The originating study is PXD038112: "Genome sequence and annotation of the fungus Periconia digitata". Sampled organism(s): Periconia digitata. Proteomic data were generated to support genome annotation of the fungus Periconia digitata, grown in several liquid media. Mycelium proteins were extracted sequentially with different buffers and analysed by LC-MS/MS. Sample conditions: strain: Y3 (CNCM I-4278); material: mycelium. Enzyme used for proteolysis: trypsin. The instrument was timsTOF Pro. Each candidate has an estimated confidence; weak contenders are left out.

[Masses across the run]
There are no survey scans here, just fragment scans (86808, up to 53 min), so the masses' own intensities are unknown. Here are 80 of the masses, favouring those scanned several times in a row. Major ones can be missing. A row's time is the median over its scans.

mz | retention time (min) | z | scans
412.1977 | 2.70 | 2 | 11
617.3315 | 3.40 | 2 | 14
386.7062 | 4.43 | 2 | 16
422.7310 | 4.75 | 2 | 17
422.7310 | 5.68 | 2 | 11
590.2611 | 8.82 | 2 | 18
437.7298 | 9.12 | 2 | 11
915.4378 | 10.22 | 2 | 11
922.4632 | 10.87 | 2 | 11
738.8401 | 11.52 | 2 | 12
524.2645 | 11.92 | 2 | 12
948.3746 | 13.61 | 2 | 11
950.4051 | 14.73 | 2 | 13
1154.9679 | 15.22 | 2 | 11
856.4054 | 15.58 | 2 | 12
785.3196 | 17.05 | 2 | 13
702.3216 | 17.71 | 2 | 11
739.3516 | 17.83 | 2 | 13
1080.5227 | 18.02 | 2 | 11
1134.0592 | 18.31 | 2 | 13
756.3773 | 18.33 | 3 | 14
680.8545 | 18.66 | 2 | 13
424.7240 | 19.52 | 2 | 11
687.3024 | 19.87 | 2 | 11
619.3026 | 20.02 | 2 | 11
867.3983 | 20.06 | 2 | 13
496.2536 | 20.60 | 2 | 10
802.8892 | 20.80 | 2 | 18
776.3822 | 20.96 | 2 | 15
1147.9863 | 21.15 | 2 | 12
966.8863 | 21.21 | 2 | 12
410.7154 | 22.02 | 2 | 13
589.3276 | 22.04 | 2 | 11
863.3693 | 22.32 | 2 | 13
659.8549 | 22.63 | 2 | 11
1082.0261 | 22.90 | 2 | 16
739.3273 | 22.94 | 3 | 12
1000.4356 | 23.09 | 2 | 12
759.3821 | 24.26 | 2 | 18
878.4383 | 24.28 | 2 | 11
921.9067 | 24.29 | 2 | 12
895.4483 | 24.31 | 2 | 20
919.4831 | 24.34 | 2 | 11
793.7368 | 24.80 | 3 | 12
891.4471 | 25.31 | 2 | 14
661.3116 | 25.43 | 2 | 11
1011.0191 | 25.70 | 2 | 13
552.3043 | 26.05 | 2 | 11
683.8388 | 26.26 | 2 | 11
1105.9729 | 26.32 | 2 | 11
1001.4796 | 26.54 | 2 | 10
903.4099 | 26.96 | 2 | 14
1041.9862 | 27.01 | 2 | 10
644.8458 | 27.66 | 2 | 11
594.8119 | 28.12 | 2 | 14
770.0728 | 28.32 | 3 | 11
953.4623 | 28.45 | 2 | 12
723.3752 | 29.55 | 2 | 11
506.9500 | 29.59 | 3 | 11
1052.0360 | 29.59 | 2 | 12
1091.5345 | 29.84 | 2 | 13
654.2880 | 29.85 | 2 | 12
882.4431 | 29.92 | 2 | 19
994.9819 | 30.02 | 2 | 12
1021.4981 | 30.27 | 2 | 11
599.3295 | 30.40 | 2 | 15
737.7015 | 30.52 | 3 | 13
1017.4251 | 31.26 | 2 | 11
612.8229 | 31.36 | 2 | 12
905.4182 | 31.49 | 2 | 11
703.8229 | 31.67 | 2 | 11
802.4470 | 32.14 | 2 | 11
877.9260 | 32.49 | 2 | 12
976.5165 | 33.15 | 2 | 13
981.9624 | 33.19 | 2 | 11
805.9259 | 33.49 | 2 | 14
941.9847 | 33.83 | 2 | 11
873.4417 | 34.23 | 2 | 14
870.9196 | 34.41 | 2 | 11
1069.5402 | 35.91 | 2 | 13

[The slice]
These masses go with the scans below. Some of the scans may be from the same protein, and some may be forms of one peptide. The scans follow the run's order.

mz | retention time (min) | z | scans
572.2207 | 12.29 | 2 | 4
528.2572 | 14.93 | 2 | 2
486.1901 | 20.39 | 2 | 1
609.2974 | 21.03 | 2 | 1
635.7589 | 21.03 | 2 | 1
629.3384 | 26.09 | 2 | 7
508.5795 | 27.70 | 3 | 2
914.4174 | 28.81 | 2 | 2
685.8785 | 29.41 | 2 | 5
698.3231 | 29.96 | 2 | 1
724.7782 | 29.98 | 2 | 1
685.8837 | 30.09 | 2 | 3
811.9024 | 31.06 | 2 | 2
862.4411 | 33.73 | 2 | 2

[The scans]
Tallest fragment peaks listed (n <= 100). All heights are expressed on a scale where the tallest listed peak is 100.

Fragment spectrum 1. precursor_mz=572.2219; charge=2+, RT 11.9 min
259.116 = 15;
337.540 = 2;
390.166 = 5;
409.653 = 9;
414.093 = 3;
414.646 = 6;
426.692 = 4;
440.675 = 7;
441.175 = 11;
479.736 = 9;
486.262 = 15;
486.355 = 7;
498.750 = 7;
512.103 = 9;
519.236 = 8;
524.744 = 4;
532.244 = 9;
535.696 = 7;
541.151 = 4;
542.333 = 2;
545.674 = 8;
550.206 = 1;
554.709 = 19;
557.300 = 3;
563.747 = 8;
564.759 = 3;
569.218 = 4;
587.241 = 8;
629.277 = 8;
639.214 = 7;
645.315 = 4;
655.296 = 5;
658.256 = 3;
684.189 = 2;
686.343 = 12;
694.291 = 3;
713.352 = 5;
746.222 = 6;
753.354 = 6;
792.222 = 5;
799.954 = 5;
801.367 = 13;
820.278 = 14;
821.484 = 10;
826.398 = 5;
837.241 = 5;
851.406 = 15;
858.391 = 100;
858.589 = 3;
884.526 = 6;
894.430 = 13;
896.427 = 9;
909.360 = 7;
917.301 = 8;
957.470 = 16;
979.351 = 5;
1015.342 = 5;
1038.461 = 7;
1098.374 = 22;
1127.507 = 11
Peaks accounted for: no assignments
Suggested sequence: not identified

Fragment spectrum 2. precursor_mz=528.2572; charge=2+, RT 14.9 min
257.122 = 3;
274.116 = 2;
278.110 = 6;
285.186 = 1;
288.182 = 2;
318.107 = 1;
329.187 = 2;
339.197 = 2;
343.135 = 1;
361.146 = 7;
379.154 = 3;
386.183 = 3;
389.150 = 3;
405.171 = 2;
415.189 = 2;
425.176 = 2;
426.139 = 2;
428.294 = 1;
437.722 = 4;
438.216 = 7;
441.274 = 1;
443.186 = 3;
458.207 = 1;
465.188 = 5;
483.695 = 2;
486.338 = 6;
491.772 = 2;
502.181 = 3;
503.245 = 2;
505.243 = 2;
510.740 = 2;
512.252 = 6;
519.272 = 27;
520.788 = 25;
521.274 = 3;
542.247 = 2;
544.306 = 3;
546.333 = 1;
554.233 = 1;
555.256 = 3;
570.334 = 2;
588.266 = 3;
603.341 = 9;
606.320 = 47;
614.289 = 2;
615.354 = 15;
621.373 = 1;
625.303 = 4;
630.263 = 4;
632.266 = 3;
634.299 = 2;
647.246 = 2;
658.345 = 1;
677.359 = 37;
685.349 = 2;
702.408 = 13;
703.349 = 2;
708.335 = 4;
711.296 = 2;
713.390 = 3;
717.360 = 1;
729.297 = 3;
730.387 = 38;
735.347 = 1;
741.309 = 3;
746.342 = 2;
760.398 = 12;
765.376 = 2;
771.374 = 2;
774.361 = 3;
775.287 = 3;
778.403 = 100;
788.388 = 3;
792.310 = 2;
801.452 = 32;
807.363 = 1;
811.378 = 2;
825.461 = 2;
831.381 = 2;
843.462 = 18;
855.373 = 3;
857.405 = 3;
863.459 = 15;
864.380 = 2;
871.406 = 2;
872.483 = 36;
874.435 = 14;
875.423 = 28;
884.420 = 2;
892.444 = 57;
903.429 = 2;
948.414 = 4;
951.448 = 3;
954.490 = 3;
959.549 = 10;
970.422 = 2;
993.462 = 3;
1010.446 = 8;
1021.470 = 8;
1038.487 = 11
Peaks accounted for: 606.320 [y5], 677.359 [y6 +A], 778.403 [y7 +T], 892.444 [y8 +N], 278.110 [b2 +YN], 379.154 [b3 +T], 760.398 [y7-H2O], 874.435 [y8-H2O], 875.423 [y8-NH3], 437.722 [y8-H2O²⁺], 438.216 [y8-NH3²⁺], 361.146 [b3-H2O], 274.116 [SW internal]
Suggested sequence: YNTASSWVK 98%
Protein: Mitochondrial import receptor subunit tom22 (PDIGIT_LOCUS5690, A0A9W4XTV9)

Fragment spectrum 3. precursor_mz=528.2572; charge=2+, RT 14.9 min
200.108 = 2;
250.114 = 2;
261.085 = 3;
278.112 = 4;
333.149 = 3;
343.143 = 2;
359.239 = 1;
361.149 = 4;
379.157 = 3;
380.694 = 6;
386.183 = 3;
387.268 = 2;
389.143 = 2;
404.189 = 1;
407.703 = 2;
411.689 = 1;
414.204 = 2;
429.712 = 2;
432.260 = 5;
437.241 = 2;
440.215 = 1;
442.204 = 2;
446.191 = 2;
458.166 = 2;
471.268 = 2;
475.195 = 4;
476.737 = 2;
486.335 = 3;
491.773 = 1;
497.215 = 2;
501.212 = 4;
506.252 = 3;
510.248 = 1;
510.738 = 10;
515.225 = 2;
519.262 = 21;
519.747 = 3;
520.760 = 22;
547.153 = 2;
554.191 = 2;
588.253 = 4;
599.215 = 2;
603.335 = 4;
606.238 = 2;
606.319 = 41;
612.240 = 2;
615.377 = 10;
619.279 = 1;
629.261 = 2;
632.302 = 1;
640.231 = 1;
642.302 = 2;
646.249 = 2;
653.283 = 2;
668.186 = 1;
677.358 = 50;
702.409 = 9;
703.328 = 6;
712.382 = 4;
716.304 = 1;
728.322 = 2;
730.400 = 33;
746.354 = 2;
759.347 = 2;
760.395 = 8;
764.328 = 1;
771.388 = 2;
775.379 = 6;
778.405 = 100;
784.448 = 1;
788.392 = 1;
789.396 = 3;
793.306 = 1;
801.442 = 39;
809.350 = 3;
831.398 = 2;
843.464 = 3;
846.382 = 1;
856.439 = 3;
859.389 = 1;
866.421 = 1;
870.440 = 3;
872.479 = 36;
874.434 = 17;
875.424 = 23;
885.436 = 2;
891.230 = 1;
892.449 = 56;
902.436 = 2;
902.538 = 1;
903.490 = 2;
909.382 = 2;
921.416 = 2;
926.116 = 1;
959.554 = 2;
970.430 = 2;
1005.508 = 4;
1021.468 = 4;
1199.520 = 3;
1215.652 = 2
Same precursor as scan 2 and at about the same time. The peaks in common include scan 2's b2, b3, y5, y6, y7 and y8.
Peaks accounted for: 432.260 [y3 +WVK], 606.319 [y5 +SS], 677.358 [y6 +A], 778.405 [y7 +T], 892.449 [y8 +N], 278.112 [b2 +YN], 379.157 [b3 +T], 760.395 [y7-H2O], 874.434 [y8-H2O], 875.424 [y8-NH3], 261.085 [b2-NH3], 361.149 [b3-H2O], 793.306 [b7-NH3], 250.114 [a2], 519.747 [prec-NH3²⁺]
Suggested sequence: YNTASSWVK 99%
Protein: Mitochondrial import receptor subunit tom22 (PDIGIT_LOCUS5690, A0A9W4XTV9)

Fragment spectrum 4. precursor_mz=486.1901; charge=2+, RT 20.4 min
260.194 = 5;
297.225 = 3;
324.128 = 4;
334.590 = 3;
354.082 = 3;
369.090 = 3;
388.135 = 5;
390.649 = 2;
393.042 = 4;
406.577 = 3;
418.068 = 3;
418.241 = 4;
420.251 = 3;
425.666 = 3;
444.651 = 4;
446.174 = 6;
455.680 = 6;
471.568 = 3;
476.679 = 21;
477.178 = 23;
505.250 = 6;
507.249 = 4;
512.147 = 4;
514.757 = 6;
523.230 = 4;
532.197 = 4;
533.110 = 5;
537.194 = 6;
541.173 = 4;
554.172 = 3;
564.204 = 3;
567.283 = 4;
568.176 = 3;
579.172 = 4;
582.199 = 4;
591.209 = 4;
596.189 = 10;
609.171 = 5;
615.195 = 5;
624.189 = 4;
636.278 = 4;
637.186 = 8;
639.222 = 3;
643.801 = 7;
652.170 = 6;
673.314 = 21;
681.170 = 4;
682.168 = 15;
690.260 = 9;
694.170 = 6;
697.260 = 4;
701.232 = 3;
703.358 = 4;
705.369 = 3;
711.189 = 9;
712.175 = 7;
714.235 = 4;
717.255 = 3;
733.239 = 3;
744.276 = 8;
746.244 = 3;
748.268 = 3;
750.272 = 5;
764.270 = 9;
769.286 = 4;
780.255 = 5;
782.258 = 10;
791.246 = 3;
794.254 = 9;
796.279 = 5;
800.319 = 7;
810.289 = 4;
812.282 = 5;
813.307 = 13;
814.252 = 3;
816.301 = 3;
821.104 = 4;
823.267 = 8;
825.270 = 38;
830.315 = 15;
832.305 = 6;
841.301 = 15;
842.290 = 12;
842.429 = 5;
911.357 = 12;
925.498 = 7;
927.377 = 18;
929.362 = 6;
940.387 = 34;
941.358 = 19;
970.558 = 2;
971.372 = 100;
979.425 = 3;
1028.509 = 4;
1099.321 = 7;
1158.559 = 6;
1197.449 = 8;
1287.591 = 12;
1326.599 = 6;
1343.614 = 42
Peaks accounted for: no assignments
Suggested sequence: no confident match

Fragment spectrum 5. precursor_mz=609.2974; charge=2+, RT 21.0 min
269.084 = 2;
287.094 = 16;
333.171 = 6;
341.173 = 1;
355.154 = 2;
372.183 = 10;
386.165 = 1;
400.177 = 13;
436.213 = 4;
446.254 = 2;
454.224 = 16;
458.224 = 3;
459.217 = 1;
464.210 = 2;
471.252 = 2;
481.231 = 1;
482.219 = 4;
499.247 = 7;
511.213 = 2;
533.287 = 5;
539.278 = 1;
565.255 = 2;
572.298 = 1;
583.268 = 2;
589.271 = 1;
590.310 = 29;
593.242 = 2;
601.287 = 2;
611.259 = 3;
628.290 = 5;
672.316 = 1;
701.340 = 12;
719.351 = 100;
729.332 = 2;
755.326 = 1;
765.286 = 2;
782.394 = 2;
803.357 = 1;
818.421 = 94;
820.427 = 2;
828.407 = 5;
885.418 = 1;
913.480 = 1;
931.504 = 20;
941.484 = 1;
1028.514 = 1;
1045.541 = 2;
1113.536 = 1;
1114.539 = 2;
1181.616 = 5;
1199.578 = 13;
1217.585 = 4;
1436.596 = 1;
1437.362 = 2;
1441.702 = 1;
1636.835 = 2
Peaks accounted for: 333.171 [y3 +ADK], 446.254 [y4 +I], 533.287 [y5 +S], 590.310 [y6 +G], 719.351 [y7 +E], 818.421 [y8 +V], 931.504 [y9 +L], 1045.541 [y10 +N], 287.094 [b3 +DGN], 400.177 [b4 +L], 499.247 [b5 +V], 628.290 [b6 +E], 885.418 [b9 +GSI], 572.298 [y6-H2O], 701.340 [y7-H2O], 913.480 [y9-H2O], 1028.514 [y10-NH3], 269.084 [b3-H2O], 481.231 [b5-H2O], 482.219 [b5-NH3], 611.259 [b6-NH3], 755.326 [b8-NH3], 372.183 [a4], 471.252 [a5], 1217.585 [prec]
Suggested sequence: DGNLVEGSIADK 99%
Protein: YjgF-like protein (PDIGIT_LOCUS7884, A0A9W4UF63)

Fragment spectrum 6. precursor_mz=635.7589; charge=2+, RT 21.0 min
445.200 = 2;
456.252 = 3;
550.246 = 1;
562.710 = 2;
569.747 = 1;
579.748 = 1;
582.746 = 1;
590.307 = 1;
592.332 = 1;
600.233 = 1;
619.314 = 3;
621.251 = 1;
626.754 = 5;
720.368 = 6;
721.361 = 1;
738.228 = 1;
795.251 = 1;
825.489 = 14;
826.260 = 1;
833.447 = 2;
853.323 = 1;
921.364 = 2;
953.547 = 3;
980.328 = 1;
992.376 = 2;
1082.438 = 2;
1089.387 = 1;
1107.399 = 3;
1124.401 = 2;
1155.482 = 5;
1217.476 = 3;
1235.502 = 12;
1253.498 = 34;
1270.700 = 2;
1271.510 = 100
Peaks accounted for: 590.307 [y6], 1155.482 [y11], 738.228 [b7], 1124.401 [b11], 853.323 [y8-H2O], 1107.399 [b11-NH3], 626.754 [prec-H2O²⁺]
Suggested sequence: DGNLVEGSIADK with an iron(III) ion in place of three protons (+52.911 Da) (unlocalised) 40%; another sequence or form 60%
Protein: YjgF-like protein (PDIGIT_LOCUS7884, A0A9W4UF63), if the peptide is right

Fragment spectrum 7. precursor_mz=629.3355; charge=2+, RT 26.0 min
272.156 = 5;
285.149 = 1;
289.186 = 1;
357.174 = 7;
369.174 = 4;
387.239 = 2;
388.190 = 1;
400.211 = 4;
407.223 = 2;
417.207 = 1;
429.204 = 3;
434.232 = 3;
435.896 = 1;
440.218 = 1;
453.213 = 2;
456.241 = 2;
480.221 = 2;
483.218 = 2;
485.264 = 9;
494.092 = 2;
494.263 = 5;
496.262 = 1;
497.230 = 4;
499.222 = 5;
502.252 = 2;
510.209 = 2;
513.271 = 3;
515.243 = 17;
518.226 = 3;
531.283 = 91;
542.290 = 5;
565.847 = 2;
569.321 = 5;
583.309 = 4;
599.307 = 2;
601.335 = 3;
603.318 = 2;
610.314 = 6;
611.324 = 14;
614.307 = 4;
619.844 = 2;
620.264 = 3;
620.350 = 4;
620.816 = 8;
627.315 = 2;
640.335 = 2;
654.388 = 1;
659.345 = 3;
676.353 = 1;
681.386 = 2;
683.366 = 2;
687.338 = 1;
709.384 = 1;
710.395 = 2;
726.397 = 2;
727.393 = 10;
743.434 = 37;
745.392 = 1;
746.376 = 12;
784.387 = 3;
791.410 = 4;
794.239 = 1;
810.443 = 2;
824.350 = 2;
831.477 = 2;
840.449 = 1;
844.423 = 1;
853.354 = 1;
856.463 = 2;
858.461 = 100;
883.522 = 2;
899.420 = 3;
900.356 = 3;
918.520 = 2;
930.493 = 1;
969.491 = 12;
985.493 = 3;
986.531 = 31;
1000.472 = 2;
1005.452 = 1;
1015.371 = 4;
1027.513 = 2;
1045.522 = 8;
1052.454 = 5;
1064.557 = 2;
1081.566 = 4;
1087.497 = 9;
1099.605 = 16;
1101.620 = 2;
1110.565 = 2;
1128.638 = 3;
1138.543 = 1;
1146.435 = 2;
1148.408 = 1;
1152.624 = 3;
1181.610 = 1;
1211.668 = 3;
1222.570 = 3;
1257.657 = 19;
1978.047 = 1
Peaks accounted for: 434.232 [y4], 531.283 [y5 +P], 743.434 [y7 +IV], 858.461 [y8 +D], 986.531 [y9 +Q], 1099.605 [y10 +L], 272.156 [b3 +SAL], 400.211 [b4 +Q], 515.243 [b5 +D], 727.393 [b7 +IV], 417.207 [y4-NH3], 513.271 [y5-H2O], 840.449 [y8-H2O], 969.491 [y9-NH3], 1152.624 [y11-H2O], 497.230 [b5-H2O], 610.314 [b6-H2O], 709.384 [b7-H2O], 620.816 [prec-NH3²⁺], 357.174 [LQD internal], 456.241 [QDIV internal]
Suggested sequence: SALQDIVPASTR 99%
Protein: Mitochondrial import receptor subunit tom22 (PDIGIT_LOCUS5690, A0A9W4XTV9)

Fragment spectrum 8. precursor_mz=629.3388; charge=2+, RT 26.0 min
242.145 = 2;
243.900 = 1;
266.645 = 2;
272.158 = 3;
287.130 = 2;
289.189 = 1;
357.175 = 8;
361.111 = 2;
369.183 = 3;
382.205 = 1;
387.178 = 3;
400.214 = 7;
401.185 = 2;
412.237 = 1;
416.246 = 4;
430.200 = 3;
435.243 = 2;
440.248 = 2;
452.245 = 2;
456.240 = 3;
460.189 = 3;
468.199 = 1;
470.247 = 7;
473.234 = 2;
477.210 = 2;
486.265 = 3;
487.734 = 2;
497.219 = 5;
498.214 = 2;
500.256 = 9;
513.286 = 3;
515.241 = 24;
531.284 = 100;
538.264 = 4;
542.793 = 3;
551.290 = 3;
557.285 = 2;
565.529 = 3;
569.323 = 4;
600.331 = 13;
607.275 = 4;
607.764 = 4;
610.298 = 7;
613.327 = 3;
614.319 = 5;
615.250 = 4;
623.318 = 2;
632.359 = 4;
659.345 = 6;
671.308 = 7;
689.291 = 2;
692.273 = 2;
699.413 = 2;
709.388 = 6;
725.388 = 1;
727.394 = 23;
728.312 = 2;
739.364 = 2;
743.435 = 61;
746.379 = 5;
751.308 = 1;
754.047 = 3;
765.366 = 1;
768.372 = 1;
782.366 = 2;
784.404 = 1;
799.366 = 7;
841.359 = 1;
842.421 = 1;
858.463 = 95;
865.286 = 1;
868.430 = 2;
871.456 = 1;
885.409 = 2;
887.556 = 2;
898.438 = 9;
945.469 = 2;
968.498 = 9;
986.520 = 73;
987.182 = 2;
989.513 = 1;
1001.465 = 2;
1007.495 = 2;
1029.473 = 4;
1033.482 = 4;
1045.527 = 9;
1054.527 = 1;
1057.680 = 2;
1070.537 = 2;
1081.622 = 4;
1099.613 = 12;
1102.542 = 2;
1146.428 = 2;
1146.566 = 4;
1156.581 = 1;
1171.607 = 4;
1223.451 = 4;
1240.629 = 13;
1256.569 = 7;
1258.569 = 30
The same precursor as scan 7 and at about the same time. Recurring here: that scan's b4, b5, b7, y5, y7, y8, y9 and y10.
Peaks accounted for: 531.284 [y5], 743.435 [y7 +IV], 858.463 [y8 +D], 986.520 [y9 +Q], 1099.613 [y10 +L], 272.158 [b3 +SAL], 400.214 [b4 +Q], 515.241 [b5 +D], 727.394 [b7 +IV], 613.327 [y6-NH3], 968.498 [y9-H2O], 382.205 [b4-H2O], 498.214 [b5-NH3], 709.388 [b7-H2O], 357.175 [LQD internal], 456.240 [QDIV internal]
Suggested sequence: SALQDIVPASTR 90%
Protein: Mitochondrial import receptor subunit tom22 (PDIGIT_LOCUS5690, A0A9W4XTV9)

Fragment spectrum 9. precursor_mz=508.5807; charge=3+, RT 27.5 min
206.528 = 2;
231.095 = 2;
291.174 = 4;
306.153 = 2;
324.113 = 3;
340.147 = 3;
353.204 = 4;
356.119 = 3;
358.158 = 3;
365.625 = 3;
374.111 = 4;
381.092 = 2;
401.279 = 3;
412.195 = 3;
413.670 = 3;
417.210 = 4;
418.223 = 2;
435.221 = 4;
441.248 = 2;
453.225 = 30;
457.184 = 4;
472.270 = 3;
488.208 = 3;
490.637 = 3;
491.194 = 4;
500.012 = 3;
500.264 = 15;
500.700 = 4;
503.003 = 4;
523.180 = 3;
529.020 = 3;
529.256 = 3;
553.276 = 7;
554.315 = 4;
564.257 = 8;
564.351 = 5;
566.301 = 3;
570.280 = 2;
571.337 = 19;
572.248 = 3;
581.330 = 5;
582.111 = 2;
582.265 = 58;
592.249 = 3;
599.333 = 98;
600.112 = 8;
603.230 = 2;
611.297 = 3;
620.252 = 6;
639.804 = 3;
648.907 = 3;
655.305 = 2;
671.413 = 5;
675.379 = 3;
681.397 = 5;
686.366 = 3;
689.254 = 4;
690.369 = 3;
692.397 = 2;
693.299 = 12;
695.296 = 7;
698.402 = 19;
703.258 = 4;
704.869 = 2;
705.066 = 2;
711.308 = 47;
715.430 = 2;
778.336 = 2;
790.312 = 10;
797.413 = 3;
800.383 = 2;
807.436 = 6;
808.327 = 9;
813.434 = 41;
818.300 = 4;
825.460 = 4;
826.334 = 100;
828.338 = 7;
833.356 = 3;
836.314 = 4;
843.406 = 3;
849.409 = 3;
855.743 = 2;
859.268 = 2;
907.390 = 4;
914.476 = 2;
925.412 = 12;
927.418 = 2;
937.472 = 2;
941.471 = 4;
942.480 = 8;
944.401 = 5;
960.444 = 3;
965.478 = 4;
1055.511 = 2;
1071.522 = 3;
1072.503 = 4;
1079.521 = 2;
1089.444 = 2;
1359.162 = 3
Peaks accounted for: 306.153 [y2 +MR], 453.225 [y3 +F], 582.265 [y4 +E], 711.308 [y5 +E], 826.334 [y6 +D], 413.670 [y6²⁺], 925.412 [y7 +V], 500.264 [b4], 599.333 [b5 +V], 698.402 [b6 +V], 813.434 [b7 +D], 942.480 [b8 +E], 1071.522 [b9 +E], 564.257 [y4-H2O], 693.299 [y5-H2O], 808.327 [y6-H2O], 907.390 [y7-H2O], 581.330 [b5-H2O], 472.270 [a4], 571.337 [a5], 914.476 [a8], 340.147 [EEV-H2O internal], 358.158 [EEV internal]
Suggested sequence: KLEEVVDEEFMR 99%
Protein: Mitochondrial import receptor subunit tom22 (PDIGIT_LOCUS5690, A0A9W4XTV9)

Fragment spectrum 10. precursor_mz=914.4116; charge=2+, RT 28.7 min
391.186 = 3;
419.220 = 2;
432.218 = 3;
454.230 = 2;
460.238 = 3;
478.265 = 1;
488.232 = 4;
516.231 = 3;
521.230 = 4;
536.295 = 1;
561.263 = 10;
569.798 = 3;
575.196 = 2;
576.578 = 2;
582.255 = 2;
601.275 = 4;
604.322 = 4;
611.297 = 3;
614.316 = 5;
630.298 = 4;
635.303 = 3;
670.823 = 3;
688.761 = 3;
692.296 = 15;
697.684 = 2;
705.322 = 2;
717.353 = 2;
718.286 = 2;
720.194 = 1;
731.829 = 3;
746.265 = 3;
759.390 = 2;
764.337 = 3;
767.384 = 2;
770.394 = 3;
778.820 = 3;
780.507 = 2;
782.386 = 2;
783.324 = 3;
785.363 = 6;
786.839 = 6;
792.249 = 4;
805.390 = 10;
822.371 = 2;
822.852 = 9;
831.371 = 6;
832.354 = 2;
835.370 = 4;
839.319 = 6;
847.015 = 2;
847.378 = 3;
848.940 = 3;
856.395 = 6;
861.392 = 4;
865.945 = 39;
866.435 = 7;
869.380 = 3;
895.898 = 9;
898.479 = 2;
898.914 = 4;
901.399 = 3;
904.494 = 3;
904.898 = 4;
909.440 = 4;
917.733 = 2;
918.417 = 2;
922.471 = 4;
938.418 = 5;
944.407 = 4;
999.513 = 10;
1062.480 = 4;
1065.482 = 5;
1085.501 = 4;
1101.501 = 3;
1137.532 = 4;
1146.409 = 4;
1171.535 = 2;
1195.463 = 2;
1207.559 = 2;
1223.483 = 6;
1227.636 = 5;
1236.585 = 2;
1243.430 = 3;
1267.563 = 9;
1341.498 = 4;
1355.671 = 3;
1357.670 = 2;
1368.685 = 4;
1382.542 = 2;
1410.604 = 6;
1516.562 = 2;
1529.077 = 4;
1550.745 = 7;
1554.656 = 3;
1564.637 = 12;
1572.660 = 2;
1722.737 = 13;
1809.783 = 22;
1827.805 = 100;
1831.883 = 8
Peaks accounted for: 432.218 [y3 +QER], 561.263 [y4 +E], 692.296 [y5 +M], 805.390 [y6 +I], 1572.660 [y12], 786.839 [y12²⁺], 822.371 [y13²⁺ +A], 635.303 [b6], 764.337 [b7 +E], 1267.563 [b11], 918.417 [y7-H2O], 1554.656 [y12-H2O]
Suggested sequence: ALAYSEEQMIMEQER 85%; another sequence or form 15%
Protein: Mitochondrial import receptor subunit tom22 (PDIGIT_LOCUS5690, A0A9W4XTV9)

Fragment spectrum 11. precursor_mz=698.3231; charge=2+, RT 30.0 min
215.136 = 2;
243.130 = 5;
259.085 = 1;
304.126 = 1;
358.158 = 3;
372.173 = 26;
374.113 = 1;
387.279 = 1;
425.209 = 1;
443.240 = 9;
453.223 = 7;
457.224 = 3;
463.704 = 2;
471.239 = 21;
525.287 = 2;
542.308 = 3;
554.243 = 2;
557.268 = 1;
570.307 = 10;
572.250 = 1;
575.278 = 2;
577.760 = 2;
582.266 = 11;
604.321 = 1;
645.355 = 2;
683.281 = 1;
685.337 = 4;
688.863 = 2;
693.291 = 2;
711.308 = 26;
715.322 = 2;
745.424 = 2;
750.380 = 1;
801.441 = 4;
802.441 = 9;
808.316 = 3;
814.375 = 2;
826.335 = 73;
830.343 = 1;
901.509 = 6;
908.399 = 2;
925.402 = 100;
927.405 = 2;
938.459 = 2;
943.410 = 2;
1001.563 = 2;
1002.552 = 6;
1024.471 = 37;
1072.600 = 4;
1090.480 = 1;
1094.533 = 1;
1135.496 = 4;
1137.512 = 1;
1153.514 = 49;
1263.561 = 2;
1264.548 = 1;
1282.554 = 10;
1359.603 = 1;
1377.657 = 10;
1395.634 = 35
Relative to scan 9, the neutral mass is about 128.09 Da lighter. The peaks in common include that scan's y3, y4, y5, y6 and y7. Shifted by that mass: scan 9's b4 to 372.173 (b3 here), b5 to 471.239 (b4 here), b6 to 570.307 (b5 here), b7 to 685.337 (b6 here), b8 to 814.375 (b7 here).
Peaks accounted for: 453.223 [y3 +FMR], 582.266 [y4 +E], 711.308 [y5 +E], 826.335 [y6 +D], 925.402 [y7 +V], 1024.471 [y8 +V], 1153.514 [y9 +E], 1282.554 [y10 +E], 243.130 [b2 +LE], 372.173 [b3 +E], 471.239 [b4 +V], 570.307 [b5 +V], 685.337 [b6 +D], 814.375 [b7 +E], 943.410 [b8 +E], 1090.480 [b9 +F], 693.291 [y5-H2O], 808.316 [y6-H2O], 1135.496 [y9-H2O], 1264.548 [y10-H2O], 215.136 [a2], 1395.634 [prec], 358.158 [EEV internal], 374.113 [DEE internal], 457.224 [EEVV internal]
Suggested sequence: LEEVVDEEFMR 99%
Protein: Mitochondrial import receptor subunit tom22 (PDIGIT_LOCUS5690, A0A9W4XTV9)

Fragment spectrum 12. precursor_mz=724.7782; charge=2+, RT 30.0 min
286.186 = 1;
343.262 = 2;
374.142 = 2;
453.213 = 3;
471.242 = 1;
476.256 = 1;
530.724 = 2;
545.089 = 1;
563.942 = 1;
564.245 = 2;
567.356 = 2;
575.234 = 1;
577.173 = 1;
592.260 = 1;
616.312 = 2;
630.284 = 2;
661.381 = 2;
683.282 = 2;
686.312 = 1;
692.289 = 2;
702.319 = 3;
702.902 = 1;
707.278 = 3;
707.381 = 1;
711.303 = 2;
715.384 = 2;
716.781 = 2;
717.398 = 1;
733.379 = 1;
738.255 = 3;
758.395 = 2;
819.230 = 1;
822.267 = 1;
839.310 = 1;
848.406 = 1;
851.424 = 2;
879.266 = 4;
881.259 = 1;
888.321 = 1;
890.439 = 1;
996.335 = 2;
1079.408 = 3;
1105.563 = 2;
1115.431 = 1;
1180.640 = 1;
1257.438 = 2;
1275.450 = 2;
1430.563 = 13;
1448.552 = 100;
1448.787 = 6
Peaks accounted for: 711.303 [y5], 879.266 [y6 +D[Cation:Fe]], 471.242 [b4], 738.255 [b6 +VD[Cation:Fe]], 996.335 [b8 +EE], 1448.552 [prec]
Suggested sequence: LEEVVDEEFMR and an iron(III) ion in place of three protons (+52.911 Da), position not fixed by the fragments 40%; another sequence or form 60%
Protein: Mitochondrial import receptor subunit tom22 (PDIGIT_LOCUS5690, A0A9W4XTV9), if the peptide is right

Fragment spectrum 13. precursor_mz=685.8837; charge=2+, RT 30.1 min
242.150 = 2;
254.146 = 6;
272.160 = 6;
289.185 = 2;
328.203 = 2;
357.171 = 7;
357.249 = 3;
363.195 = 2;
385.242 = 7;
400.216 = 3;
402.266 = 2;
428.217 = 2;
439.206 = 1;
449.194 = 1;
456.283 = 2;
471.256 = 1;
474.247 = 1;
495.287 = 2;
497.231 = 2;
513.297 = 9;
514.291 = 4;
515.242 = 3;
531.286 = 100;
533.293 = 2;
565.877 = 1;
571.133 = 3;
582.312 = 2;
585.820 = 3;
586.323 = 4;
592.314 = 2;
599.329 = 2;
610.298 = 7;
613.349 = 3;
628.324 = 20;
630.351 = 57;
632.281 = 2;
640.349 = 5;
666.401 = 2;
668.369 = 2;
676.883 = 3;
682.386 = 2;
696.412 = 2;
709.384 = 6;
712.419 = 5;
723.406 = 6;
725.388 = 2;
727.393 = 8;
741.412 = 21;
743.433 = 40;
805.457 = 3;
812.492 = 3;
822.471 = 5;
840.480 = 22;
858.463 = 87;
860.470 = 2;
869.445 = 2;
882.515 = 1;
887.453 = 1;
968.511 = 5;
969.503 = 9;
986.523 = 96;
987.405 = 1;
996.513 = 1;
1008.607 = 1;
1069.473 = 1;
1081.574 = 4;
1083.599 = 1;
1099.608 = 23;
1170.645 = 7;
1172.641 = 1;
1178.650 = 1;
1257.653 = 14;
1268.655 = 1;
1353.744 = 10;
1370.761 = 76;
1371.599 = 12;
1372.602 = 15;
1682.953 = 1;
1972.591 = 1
Relative to scan 8, the neutral mass is about 113.09 Da heavier. Recurring here: scan 8's y5, y7, y8, y9 and y10. Moved by the same mass: that scan's b3 to 385.242 (b4 here), b4 to 513.297 (b5 here), b5 to 628.324 (b6 here), b7 to 840.480 (b8 here).
Peaks accounted for: 363.195 [y3 +STR], 531.286 [y5 +PA], 630.351 [y6 +V], 743.433 [y7 +I], 858.463 [y8 +D], 986.523 [y9 +Q], 1099.608 [y10 +L], 1170.645 [y11 +A], 585.820 [y11²⁺], 1257.653 [y12 +S], 272.160 [b3 +LSA], 385.242 [b4 +L], 513.297 [b5 +Q], 628.324 [b6 +D], 741.412 [b7 +I], 840.480 [b8 +V], 968.511 [y9-H2O], 969.503 [y9-NH3], 1081.574 [y10-H2O], 254.146 [b3-H2O], 495.287 [b5-H2O], 723.406 [b7-H2O], 822.471 [b8-H2O], 1178.650 [b12-H2O], 357.249 [a4], 676.883 [prec-H2O²⁺], 1370.761 [prec], 242.150 [LQ internal], 400.216 [SALQ internal]
Suggested sequence: LSALQDIVPASTR 99%
Protein: Mitochondrial import receptor subunit tom22 (PDIGIT_LOCUS5690, A0A9W4XTV9)

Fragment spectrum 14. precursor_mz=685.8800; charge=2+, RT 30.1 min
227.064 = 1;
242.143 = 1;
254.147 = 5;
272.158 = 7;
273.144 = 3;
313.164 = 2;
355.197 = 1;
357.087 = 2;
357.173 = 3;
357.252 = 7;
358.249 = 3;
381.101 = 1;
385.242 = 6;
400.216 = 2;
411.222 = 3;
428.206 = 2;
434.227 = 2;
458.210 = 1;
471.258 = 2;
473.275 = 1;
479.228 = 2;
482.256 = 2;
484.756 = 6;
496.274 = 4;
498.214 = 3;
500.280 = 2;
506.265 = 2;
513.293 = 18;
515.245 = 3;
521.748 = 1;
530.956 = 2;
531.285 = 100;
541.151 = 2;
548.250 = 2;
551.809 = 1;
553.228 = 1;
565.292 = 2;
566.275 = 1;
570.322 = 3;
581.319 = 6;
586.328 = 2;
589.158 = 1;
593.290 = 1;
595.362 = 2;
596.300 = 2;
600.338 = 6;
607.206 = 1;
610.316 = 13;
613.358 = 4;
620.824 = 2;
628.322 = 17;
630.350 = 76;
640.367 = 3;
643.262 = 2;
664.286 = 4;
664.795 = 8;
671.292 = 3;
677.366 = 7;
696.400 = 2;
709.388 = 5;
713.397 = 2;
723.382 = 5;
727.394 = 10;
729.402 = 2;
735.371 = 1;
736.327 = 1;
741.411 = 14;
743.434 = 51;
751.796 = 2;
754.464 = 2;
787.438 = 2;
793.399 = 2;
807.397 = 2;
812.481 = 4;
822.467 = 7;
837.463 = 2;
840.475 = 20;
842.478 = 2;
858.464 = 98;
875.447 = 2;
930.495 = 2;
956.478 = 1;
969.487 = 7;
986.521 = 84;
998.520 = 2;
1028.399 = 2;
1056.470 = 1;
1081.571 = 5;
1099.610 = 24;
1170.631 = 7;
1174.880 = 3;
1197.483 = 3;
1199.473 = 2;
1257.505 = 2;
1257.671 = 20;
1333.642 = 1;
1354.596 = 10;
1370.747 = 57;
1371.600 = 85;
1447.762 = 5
The same precursor as scan 13 and at about the same time. Shared peaks include that scan's y5, y6, y7, y8, y9, y10, y11 and y12.
Peaks accounted for: 434.227 [y4], 531.285 [y5 +P], 630.350 [y6 +V], 743.434 [y7 +I], 858.464 [y8 +D], 986.521 [y9 +Q], 1099.610 [y10 +L], 1170.631 [y11 +A], 1257.671 [y12 +S], 272.158 [b3 +LSA], 385.242 [b4 +L], 513.293 [b5 +Q], 628.322 [b6 +D], 741.411 [b7 +I], 840.475 [b8 +V], 969.487 [y9-NH3], 484.756 [y9-H2O²⁺], 620.824 [y12-NH3²⁺], 254.147 [b3-H2O], 496.274 [b5-NH3], 610.316 [b6-H2O], 822.467 [b8-H2O], 812.481 [a8], 677.366 [prec-NH3²⁺], 1370.747 [prec], 355.197 [VPAS internal], 357.173 [LQD internal], 400.216 [SALQ internal]
Suggested sequence: LSALQDIVPASTR 99%
Protein: Mitochondrial import receptor subunit tom22 (PDIGIT_LOCUS5690, A0A9W4XTV9)

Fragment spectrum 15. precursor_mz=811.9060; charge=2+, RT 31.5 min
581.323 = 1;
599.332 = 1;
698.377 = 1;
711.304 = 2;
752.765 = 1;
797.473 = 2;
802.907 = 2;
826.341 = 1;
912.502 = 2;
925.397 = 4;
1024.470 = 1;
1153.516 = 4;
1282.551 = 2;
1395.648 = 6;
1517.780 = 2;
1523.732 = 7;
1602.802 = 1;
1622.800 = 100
Relative to scan 9, the neutral mass is about 99.08 Da heavier. Shared peaks include that scan's y5, y6 and y7. Moved by the same mass: that scan's b4 to 599.332 (b5 here), b6 to 797.473 (b7 here), b7 to 912.502 (b8 here).
Peaks accounted for: 711.304 [y5], 826.341 [y6 +D], 925.397 [y7 +V], 1024.470 [y8 +V], 1153.516 [y9 +E], 1282.551 [y10 +E], 1395.648 [y11 +L], 1523.732 [y12 +K], 599.332 [b5], 797.473 [b7 +VV], 912.502 [b8 +D], 581.323 [b5-H2O], 802.907 [prec-H2O²⁺], 1622.800 [prec]
Suggested sequence: VKLEEVVDEEFMR 99%
Protein: Mitochondrial import receptor subunit tom22 (PDIGIT_LOCUS5690, A0A9W4XTV9)

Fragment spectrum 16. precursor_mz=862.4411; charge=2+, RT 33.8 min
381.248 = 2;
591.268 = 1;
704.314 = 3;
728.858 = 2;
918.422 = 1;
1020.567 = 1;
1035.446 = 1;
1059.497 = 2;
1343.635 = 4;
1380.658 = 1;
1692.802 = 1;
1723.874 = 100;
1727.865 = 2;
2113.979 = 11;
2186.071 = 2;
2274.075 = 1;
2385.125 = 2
Peaks accounted for: no assignments
Suggested sequence: none found

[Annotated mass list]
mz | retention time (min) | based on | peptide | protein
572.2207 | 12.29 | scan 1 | unlabelled | -
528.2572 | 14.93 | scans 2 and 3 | YNTASSWVK | Mitochondrial import receptor subunit tom22 (A0A9W4XTV9)
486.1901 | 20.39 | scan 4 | unlabelled | -
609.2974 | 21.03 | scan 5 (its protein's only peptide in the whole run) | DGNLVEGSIADK | YjgF-like protein (A0A9W4UF63) (rests on one peptide)
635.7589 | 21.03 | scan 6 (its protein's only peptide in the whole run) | DGNLVEGSIADK + an iron(III) ion in place of three protons (+52.911 Da) (site open) (only a guess) | YjgF-like protein (A0A9W4UF63), if the peptide is right (rests on one peptide)
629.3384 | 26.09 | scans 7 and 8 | SALQDIVPASTR | Mitochondrial import receptor subunit tom22 (A0A9W4XTV9)
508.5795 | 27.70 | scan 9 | KLEEVVDEEFMR | Mitochondrial import receptor subunit tom22 (A0A9W4XTV9)
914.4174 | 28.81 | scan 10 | ALAYSEEQMIMEQER | Mitochondrial import receptor subunit tom22 (A0A9W4XTV9)
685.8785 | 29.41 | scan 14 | LSALQDIVPASTR | Mitochondrial import receptor subunit tom22 (A0A9W4XTV9)
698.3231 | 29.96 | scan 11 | LEEVVDEEFMR | Mitochondrial import receptor subunit tom22 (A0A9W4XTV9)
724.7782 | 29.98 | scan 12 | LEEVVDEEFMR and an iron(III) ion in place of three protons (+52.911 Da), position not fixed by the fragments (only a guess) | Mitochondrial import receptor subunit tom22 (A0A9W4XTV9), if the peptide is right
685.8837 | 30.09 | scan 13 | LSALQDIVPASTR | Mitochondrial import receptor subunit tom22 (A0A9W4XTV9)
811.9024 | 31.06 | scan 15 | VKLEEVVDEEFMR | Mitochondrial import receptor subunit tom22 (A0A9W4XTV9)
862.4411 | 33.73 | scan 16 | unlabelled | -

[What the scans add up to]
- Scans 2, 3, 7, 8, 9, 10, 11, 13, 14 and 15: 7 peptides of Mitochondrial import receptor subunit tom22 (PDIGIT_LOCUS5690, A0A9W4XTV9). These scans cover residues 2-14, 49-61, 68-76 and 101-115 of its 212 residues. Scan 12 may belong here too.